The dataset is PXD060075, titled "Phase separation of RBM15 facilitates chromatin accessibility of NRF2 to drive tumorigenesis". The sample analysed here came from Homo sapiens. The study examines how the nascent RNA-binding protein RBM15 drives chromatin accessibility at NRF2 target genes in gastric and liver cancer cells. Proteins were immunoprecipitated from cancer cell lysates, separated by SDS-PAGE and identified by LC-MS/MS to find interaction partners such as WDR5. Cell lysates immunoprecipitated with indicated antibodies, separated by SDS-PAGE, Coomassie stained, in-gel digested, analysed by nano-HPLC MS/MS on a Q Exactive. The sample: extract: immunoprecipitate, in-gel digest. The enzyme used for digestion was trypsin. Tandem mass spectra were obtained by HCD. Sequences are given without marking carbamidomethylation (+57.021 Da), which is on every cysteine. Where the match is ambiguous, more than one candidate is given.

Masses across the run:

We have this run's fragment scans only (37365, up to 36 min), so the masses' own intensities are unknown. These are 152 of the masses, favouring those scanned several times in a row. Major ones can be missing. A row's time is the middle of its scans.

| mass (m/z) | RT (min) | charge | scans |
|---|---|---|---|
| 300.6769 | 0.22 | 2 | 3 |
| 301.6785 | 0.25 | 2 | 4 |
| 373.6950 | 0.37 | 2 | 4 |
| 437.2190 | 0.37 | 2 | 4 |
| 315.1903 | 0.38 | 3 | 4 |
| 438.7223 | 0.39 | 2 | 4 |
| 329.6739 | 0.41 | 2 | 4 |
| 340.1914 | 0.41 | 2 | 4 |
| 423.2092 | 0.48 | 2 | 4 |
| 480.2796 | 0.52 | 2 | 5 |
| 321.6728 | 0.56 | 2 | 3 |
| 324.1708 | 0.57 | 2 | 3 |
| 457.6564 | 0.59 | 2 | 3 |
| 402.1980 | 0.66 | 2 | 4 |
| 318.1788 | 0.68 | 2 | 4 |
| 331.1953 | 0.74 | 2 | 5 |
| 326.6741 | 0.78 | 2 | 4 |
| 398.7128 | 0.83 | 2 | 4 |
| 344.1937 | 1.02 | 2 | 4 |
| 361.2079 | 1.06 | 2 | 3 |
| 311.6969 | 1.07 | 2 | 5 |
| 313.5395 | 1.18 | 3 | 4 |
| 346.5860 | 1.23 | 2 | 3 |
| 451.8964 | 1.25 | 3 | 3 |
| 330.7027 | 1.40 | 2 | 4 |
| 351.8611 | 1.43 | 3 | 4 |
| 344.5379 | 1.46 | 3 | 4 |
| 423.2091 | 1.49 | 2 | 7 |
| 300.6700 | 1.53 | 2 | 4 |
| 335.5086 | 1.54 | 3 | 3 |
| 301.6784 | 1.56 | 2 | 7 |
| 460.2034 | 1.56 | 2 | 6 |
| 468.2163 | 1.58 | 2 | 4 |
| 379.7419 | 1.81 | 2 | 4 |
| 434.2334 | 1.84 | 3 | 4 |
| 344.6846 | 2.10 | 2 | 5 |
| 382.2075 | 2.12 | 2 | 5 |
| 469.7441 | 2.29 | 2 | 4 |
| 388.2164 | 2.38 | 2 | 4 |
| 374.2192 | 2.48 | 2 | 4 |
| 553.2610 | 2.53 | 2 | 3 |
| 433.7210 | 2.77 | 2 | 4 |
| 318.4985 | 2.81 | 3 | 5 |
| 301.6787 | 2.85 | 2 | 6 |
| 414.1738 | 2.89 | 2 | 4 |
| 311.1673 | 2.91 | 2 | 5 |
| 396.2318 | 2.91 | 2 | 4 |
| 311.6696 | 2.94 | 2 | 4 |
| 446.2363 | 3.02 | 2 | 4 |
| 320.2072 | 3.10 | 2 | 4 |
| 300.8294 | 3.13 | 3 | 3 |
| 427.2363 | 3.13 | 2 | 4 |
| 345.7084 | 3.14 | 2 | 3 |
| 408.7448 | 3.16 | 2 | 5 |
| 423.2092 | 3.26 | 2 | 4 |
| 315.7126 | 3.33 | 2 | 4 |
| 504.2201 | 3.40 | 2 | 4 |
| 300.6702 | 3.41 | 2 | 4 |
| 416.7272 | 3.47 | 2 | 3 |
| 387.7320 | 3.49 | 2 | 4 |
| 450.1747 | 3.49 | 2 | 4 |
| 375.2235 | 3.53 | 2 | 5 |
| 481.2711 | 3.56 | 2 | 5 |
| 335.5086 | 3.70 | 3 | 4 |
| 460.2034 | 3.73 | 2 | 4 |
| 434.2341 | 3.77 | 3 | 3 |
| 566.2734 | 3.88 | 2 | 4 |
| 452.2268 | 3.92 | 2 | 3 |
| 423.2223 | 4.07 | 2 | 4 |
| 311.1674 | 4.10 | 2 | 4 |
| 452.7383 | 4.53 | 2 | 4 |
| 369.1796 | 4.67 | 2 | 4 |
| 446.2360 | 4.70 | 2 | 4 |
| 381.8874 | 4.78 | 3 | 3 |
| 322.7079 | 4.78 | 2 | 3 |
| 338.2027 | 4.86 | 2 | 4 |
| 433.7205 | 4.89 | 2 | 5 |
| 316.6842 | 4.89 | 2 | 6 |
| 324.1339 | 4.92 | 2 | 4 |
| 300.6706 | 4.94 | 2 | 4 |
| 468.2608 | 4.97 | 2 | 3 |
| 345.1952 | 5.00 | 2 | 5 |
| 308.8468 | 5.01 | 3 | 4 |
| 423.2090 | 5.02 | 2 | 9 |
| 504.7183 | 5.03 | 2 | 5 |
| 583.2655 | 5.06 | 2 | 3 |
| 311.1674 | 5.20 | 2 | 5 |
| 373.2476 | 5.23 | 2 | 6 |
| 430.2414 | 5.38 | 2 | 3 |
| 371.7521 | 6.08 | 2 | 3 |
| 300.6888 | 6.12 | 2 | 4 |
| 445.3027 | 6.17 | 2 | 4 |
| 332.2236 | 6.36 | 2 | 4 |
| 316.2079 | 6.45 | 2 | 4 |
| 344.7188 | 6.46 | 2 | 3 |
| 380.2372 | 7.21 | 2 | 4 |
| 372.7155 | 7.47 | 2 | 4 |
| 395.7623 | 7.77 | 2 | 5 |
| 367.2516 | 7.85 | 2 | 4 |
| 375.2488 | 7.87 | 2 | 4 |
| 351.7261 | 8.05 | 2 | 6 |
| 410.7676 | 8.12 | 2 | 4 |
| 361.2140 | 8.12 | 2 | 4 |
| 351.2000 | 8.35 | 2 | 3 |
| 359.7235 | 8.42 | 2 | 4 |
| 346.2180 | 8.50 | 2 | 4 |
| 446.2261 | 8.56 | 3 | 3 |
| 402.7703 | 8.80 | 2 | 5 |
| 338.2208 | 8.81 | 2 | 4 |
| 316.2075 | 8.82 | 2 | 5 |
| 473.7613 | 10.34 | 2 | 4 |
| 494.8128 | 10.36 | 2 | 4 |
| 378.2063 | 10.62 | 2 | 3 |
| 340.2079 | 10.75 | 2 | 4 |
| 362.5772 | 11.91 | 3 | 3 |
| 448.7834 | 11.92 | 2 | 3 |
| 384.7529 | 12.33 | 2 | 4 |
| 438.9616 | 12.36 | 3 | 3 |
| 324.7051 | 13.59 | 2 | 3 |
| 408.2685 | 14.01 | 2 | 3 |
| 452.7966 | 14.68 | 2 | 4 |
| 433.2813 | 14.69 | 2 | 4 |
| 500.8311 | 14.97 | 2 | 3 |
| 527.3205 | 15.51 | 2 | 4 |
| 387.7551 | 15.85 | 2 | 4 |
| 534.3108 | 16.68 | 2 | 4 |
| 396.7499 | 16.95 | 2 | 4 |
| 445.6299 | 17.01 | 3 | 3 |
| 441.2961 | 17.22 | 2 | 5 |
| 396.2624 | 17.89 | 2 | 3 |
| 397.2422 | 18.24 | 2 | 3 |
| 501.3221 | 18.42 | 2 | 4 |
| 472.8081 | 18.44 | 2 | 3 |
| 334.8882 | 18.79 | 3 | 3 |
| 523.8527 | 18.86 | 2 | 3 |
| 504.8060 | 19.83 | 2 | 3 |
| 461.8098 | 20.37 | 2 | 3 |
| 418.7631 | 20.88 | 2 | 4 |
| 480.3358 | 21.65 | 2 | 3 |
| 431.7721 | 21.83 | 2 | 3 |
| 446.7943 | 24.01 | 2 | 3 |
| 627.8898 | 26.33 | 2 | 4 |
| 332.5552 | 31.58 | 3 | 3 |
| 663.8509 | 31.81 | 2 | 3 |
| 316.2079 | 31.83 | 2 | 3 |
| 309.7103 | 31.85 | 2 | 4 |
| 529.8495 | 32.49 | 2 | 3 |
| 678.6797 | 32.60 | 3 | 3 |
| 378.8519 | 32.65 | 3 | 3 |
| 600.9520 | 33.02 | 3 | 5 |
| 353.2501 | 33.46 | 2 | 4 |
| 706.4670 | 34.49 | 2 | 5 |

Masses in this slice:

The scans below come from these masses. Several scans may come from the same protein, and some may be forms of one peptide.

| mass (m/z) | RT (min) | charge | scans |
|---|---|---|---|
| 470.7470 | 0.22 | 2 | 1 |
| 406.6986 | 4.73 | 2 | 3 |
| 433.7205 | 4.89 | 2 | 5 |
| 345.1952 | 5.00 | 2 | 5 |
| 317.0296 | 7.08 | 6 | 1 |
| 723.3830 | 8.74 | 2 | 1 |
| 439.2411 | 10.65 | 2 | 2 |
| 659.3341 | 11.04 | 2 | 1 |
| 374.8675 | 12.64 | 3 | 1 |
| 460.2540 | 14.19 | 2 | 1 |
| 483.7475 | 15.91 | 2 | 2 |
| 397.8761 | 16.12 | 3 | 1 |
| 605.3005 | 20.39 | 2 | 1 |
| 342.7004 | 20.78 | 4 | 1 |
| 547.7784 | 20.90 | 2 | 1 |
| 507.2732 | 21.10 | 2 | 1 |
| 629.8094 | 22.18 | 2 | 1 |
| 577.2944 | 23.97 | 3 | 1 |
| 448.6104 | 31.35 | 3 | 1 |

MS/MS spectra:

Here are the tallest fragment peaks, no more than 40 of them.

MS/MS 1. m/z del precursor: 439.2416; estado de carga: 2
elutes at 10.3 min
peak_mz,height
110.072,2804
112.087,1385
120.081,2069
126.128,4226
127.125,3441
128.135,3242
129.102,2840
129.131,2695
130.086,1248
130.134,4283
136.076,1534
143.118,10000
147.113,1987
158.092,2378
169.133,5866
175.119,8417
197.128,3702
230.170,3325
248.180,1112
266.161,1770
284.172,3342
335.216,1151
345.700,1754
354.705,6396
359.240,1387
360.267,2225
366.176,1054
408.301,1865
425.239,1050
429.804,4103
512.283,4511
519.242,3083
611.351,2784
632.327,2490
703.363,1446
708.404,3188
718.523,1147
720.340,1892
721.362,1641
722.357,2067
Assignments: 112.087: immonium R-NH3, 120.081: immonium F, 158.092: y1-NH3, 175.119: y1, 359.240: y3, 519.242: b4, 632.327: b5, 703.363: b6
Match: EFLELAR 40%
Protein: Putative ubiquitin-conjugating enzyme E2 D2-like protein (UBE2DNL, Q8IWF7), if the peptide is right

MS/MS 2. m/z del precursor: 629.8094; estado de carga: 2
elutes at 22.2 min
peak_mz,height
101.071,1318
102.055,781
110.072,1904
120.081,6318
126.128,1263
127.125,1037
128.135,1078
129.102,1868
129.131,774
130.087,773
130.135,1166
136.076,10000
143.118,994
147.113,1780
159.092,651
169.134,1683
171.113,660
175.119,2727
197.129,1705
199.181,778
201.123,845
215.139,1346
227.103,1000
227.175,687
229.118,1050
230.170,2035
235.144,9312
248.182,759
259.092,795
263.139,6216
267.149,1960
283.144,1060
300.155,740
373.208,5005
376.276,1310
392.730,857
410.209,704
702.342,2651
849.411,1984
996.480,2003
Assignments: 101.071: immonium Q, 102.055: immonium E, 120.081: immonium F, 129.102: y1-H2O, 130.087: y1-NH3, 136.076: immonium Y, 147.113: y1, 227.103: internal PE, 235.144: a2, 263.139: b2, 373.208: y3, 410.209: b3, 702.342: y7, 849.411: y8, 996.480: y9
Match: VYFFGSGQPEK 99%
Protein: PH-interacting protein (PHIP, Q8WWQ0)

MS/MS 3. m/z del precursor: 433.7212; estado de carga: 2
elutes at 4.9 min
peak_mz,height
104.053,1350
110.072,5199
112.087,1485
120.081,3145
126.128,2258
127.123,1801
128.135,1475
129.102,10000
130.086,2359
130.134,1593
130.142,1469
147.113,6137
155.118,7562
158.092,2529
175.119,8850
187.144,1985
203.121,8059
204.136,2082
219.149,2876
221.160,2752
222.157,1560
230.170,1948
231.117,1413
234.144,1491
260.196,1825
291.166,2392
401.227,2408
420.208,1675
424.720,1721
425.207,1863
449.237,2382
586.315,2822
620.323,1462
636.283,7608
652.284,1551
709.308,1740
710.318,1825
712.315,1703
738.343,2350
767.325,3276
Assignments: 112.087: immonium R-NH3, 120.081: immonium F, 158.092: y1-NH3, 175.119: y1, 424.720: p-H2O++, 425.207: p-NH3++, 738.343: y6
Match: KSEAEFR 90%
Protein: Transcription elongation factor SPT6 (SUPT6H, Q7KZ85)

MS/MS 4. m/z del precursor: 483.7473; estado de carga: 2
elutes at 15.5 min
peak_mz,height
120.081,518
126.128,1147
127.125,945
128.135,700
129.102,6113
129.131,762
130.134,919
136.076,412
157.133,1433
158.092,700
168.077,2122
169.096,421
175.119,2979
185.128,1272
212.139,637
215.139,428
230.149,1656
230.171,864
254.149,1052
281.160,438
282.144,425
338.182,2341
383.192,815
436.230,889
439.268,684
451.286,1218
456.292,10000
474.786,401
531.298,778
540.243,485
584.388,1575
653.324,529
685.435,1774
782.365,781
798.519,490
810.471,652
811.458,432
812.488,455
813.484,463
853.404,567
Assignments: 136.076: immonium Y, 157.133: a2, 158.092: y1-NH3, 175.119: y1, 185.128: b2, 338.182: y2, 540.243: y4, 653.324: y5, 782.365: y6, 853.404: y7
Match: LAELSDYR 99%
Protein: RNA-binding protein 14 (RBM14, Q96PK6)

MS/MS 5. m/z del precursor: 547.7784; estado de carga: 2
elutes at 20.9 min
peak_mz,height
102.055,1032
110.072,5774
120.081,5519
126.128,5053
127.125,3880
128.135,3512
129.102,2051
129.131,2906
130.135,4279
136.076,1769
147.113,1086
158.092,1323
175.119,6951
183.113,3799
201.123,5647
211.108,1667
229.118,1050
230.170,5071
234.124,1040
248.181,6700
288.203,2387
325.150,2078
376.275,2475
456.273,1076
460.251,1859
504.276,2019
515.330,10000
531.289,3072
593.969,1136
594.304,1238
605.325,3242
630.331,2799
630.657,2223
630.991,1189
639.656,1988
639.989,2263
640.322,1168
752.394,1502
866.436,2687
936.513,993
Assignments: 102.055: a1, 120.081: immonium F, 158.092: y1-NH3, 175.119: y1, 201.123: a2, 211.108: b2-H2O, 229.118: b2, 288.203: y2, 325.150: b3-H2O, 504.276: y4, 605.325: y5, 752.394: y6, 866.436: y7
Match: EVNFTSELR 99%
Protein: Targeting protein for Xklp2 (TPX2, Q9ULW0)

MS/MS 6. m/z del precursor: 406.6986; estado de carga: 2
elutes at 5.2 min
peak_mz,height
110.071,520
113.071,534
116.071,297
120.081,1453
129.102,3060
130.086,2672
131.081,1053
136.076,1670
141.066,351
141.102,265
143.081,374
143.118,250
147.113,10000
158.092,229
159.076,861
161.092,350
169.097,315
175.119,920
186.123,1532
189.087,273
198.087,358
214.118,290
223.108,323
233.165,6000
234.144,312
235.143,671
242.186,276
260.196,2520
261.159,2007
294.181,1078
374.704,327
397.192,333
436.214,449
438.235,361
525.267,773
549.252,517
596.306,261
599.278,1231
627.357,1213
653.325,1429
Assignments: 136.076: immonium Y, 158.092: y1-NH3, 175.119: y1, 186.123: a2, 214.118: b2, 436.214: y4, 599.278: y5
Match: NVYSSSR 65%
Protein: Serine/arginine-rich splicing factor 10 (SRSF10, O75494), if the peptide is right

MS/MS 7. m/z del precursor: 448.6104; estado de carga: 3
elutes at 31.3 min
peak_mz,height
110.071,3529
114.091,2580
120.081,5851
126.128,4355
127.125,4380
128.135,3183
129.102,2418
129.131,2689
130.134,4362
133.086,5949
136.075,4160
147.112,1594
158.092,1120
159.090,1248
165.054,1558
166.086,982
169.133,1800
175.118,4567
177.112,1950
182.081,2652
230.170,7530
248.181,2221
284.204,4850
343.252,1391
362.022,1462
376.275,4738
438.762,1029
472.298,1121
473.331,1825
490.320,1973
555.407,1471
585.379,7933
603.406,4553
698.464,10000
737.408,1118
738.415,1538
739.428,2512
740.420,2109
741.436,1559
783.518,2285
Assignments: no ion series assigned
Match: no confident match

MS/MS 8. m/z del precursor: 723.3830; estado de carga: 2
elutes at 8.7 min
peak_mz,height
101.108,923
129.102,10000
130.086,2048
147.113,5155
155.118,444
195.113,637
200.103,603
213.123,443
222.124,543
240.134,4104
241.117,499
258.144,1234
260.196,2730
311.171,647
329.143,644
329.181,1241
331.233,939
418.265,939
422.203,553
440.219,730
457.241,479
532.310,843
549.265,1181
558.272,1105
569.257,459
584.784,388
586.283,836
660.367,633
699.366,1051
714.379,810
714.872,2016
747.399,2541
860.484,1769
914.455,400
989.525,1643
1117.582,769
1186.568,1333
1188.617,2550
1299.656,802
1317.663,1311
Assignments: 101.108: a1, 129.102: y1-H2O, 130.086: y1-NH3, 147.113: y1, 200.103: internal AQ, 240.134: b2-H2O, 241.117: b2-NH3, 258.144: b2, 260.196: y2, 311.171: b3-H2O, 329.143: internal EAQ, 329.181: b3, 331.233: y3, 418.265: y4, 457.241: b4, 532.310: y5, 549.265: b10-H2O++, 558.272: b10++, 569.257: b5-NH3, 584.784: b11-H2O++, 586.283: b5, 660.367: y6, 699.366: b6, 714.379: p-H2O++, 714.872: p-NH3++, 747.399: y7, 860.484: y8, 914.455: b8, 989.525: y9, 1117.582: y10, 1186.568: b11, 1188.617: y11, 1299.656: b12, 1317.663: y12
Match: KEAQELSQNSAIK 99%
Protein: Nucleolar RNA helicase 2 (DDX21, Q9NR30)

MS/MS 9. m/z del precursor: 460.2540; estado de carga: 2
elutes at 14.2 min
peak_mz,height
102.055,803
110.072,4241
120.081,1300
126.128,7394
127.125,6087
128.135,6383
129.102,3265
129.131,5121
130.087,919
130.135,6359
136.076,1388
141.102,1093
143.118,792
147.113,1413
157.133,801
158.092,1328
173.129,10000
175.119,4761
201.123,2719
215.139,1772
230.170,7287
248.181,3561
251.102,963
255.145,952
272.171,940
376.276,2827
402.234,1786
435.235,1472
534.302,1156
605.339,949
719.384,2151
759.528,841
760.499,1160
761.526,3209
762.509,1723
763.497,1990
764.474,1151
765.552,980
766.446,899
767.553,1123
Assignments: 136.076: immonium Y, 158.092: y1-NH3, 173.129: a2, 175.119: y1, 201.123: b2, 255.145: y2-NH3, 272.171: y2, 435.235: y3, 534.302: y4, 605.339: y5, 719.384: y6
Match: SLNAVYPR 99%
Protein: 2'-5'-oligoadenylate synthase 3 (OAS3, Q9Y6K5)

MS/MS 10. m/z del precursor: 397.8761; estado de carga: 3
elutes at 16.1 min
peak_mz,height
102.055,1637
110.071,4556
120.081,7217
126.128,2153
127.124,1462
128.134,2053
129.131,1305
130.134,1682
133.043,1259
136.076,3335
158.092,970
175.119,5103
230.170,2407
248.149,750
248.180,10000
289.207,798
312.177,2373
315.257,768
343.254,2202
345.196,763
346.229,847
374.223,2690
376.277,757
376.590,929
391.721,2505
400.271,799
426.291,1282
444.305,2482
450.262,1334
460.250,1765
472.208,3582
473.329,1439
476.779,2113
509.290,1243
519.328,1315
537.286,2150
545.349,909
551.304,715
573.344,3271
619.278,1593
Assignments: 102.055: immonium E, 120.081: immonium F, 158.092: y1-NH3, 175.119: y1, 472.208: b5, 573.344: y4, 619.278: b6
Match: TPSGEFLERR 80%
Protein: FAS-associated factor 1 (FAF1, Q9UNN5), if the peptide is right

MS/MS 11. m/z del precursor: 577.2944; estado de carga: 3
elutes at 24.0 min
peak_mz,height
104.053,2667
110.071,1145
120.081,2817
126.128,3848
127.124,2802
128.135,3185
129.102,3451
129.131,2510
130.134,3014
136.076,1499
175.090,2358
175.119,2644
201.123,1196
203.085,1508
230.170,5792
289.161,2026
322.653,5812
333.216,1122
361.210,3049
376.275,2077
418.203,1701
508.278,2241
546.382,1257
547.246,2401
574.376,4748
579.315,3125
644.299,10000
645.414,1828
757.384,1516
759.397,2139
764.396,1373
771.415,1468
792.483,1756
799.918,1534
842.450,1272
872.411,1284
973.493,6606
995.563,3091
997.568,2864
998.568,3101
Assignments: 104.053: immonium M, 120.081: immonium F, 175.090: a2, 175.119: y1, 203.085: b2, 289.161: y2, 322.653: y5++, 418.203: y3, 547.246: y4, 644.299: y5, 757.384: y6, 759.397: b7, 764.396: y13++, 799.918: y14++, 872.411: y7, 973.493: b9
Match: MAFRPGVVDLPEENR 99%
Protein: Double-strand-break repair protein rad21 homolog (RAD21, O60216)

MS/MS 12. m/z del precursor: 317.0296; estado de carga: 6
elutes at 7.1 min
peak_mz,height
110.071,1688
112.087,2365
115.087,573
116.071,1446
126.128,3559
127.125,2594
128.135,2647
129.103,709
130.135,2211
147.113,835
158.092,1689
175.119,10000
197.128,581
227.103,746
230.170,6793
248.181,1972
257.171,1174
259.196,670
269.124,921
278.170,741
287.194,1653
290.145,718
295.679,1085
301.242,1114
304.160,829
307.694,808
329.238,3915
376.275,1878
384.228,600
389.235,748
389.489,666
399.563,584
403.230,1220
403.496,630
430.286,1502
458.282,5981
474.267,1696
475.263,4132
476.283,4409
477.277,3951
Assignments: no ion series assigned
Match: no confident match

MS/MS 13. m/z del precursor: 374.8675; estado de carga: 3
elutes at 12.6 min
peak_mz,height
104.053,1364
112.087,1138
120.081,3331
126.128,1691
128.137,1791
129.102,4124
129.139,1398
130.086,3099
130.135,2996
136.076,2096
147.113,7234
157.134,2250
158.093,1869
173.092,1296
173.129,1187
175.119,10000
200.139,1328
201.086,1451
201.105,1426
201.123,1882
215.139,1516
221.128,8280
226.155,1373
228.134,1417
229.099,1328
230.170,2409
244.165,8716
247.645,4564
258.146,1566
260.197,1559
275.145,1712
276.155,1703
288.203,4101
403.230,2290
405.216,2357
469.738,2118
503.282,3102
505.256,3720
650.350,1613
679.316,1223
Assignments: 112.087: immonium R-NH3, 136.076: immonium Y, 157.134: a2, 158.093: y1-NH3, 175.119: y1, 247.645: y3++, 405.216: y6++, 469.738: y7++, 505.256: y8++, 679.316: y5-NH3
Match: LAELSDYRR 99%
Protein: RNA-binding protein 14 (RBM14, Q96PK6)

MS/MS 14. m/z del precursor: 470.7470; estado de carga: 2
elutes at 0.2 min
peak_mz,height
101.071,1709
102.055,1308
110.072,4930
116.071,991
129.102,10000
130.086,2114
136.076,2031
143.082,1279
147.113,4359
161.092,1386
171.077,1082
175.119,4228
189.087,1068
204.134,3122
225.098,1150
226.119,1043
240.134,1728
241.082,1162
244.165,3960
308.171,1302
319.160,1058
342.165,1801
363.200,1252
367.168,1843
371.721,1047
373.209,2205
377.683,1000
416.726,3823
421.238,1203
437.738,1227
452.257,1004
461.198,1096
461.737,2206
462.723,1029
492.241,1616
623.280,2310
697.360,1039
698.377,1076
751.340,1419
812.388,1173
Assignments: 102.055: immonium E, 110.072: immonium H, 129.102: y1-H2O, 130.086: y1-NH3, 147.113: y1, 204.134: y2, 226.119: b2-H2O, 461.737: p-H2O++, 697.360: y6, 812.388: y7
Match: KDHNIEGK 99%
Protein: Phospholipase A-2-activating protein (PLAA, Q9Y263)

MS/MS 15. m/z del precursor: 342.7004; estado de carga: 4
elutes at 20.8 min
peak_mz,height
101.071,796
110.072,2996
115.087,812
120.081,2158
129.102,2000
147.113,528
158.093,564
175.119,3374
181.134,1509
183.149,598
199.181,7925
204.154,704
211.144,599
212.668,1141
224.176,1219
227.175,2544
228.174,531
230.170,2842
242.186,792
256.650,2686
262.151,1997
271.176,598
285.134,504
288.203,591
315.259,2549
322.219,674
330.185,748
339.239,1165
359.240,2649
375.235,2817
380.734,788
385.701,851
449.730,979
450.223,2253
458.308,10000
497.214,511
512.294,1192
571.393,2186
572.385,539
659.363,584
Assignments: 101.071: immonium Q, 110.072: immonium H, 120.081: immonium F, 158.093: y1-NH3, 175.119: y1, 224.176: b2-H2O, 242.186: b2, 256.650: y4++, 262.151: y2, 330.185: y5++, 339.239: b3, 375.235: y3, 385.701: y6-H2O++, 449.730: y7-H2O++, 450.223: y7-NH3++, 512.294: y4, 659.363: y5
Match: KLPIQEFHLSR 99%
Protein: Flap endonuclease 1 (FEN1, P39748)

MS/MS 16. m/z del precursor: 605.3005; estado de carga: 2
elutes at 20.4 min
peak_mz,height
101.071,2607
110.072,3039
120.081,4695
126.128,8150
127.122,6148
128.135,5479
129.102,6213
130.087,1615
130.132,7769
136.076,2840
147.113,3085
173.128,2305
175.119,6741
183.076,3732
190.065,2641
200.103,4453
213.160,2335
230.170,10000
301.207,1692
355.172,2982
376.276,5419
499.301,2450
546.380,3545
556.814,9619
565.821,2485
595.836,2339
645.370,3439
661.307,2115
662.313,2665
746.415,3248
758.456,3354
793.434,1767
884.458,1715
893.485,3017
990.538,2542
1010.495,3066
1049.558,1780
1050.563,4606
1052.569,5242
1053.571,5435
Assignments: 101.071: immonium Q, 129.102: y1-H2O, 130.087: y1-NH3, 136.076: immonium Y, 147.113: y1, 183.076: b2-NH3, 200.103: b2, 645.370: y5, 1010.495: y8
Match: AQSYDIQAWK 90%
Protein: PH-interacting protein (PHIP, Q8WWQ0)

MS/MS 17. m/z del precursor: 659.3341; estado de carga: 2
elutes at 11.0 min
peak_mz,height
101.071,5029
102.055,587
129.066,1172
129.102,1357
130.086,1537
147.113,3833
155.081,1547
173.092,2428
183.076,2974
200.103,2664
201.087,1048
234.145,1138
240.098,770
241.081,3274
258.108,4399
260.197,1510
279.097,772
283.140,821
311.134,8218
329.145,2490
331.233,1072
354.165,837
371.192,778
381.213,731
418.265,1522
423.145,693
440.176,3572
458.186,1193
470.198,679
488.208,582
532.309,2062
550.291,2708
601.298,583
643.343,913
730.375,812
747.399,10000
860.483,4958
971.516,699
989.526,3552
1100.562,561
Against scan 8, this peptide measures about 128.10 Da lighter. The peaks in common include scan 8's y1, y2, y3, y4, y5, y7, y8 and y9. Moved by the same mass: that scan's b3 to 201.087 (b2 here), b4 to 329.145 (b3 here), b5 to 458.186 (b4 here).
Assignments: 101.071: immonium Q, 102.055: a1, 129.102: y1-H2O, 130.086: y1-NH3, 147.113: y1, 173.092: a2, 183.076: b2-H2O, 200.103: internal AQ, 201.087: b2, 240.098: internal QE-H2O, 258.108: internal QE, 260.197: y2, 311.134: b3-H2O, 329.145: b3, 331.233: y3, 371.192: internal QEL, 418.265: y4, 440.176: b4-H2O, 458.186: b4, 532.309: y5, 550.291: y10-H2O++, 643.343: y6-NH3, 730.375: y7-NH3, 747.399: y7, 860.483: y8, 971.516: y9-H2O, 989.526: y9, 1100.562: y10-NH3
Match: EAQELSQNSAIK 99%
Protein: Nucleolar RNA helicase 2 (DDX21, Q9NR30)

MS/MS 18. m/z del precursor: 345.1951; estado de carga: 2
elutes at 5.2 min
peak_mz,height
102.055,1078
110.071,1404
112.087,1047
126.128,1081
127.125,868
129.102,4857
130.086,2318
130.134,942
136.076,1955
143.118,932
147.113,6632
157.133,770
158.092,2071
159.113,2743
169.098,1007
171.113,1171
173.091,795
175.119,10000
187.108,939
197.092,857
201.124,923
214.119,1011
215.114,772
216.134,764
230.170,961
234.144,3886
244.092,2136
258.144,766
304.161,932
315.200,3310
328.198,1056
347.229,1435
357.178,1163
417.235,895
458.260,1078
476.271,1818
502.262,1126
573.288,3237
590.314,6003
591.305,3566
Assignments: 129.102: y1-H2O, 130.086: y1-NH3, 147.113: y1, 157.133: a2, 187.108: y4-NH3++, 315.200: y3-H2O, 357.178: b4
Match: IADGSVK 55%
Protein: Aldo-keto reductase family 1 member C3 (AKR1C3, P42330) (or a close relative), if the peptide is right

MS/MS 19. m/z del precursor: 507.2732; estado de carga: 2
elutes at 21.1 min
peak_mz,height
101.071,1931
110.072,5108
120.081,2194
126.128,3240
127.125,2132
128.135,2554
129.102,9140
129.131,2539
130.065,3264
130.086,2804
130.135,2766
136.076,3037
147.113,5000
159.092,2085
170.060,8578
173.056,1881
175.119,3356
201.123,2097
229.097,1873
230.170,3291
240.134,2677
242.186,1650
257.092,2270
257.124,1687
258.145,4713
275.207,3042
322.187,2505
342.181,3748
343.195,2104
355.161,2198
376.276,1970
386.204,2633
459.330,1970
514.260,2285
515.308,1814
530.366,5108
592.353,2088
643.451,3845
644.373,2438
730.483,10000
Assignments: 101.071: immonium Q, 129.102: y1-H2O, 130.086: y1-NH3, 147.113: y1, 258.145: y2-NH3, 386.204: b4, 514.260: y4-NH3
Match: AKADPQQQK 90%
Protein: Protein FAM27D1 (FAM27D1, Q5T7N8)

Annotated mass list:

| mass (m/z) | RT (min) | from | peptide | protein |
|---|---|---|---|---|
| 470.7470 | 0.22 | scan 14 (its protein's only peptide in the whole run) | KDHNIEGK | PLAA (rests on one peptide) |
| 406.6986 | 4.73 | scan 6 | NVYSSSR (uncertain) | SRSF10, if the peptide is right |
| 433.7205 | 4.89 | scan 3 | KSEAEFR | SUPT6H |
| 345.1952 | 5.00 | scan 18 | IADGSVK (uncertain) | AKR1C3 (or a close relative), if the peptide is right |
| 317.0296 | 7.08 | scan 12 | unassigned | - |
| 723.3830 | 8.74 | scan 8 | KEAQELSQNSAIK | DDX21 |
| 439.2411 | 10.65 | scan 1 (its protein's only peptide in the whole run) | EFLELAR (only a guess) | UBE2DNL, if the peptide is right (rests on one peptide) |
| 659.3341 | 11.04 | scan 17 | EAQELSQNSAIK | DDX21 |
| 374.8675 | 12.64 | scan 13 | LAELSDYRR | RBM14 |
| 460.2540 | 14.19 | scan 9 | SLNAVYPR | OAS3 |
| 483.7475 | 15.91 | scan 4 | LAELSDYR | RBM14 |
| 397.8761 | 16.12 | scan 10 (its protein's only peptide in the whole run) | TPSGEFLERR (uncertain) | FAF1, if the peptide is right (rests on one peptide) |
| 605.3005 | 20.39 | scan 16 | AQSYDIQAWK | PHIP |
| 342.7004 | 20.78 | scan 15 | KLPIQEFHLSR | FEN1 |
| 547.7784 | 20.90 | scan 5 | EVNFTSELR | TPX2 |
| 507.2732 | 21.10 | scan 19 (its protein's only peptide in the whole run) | AKADPQQQK | FAM27D1 (rests on one peptide) |
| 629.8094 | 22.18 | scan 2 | VYFFGSGQPEK | PHIP |
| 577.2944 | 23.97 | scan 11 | MAFRPGVVDLPEENR | RAD21 |
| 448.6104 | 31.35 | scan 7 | unassigned | - |

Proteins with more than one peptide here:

- Scans 2 and 16: 2 peptides of PH-interacting protein (PHIP, Q8WWQ0). These scans cover residues 347-357 and 1313-1322 of its 1821 residues.
- Scans 4 and 13: 2 peptides of RNA-binding protein 14 (RBM14, Q96PK6). These scans cover residues 608-616 of its 669 residues.
- Scans 8 and 17: 2 peptides of Nucleolar RNA helicase 2 (DDX21, Q9NR30). These scans cover residues 449-461 of its 783 residues.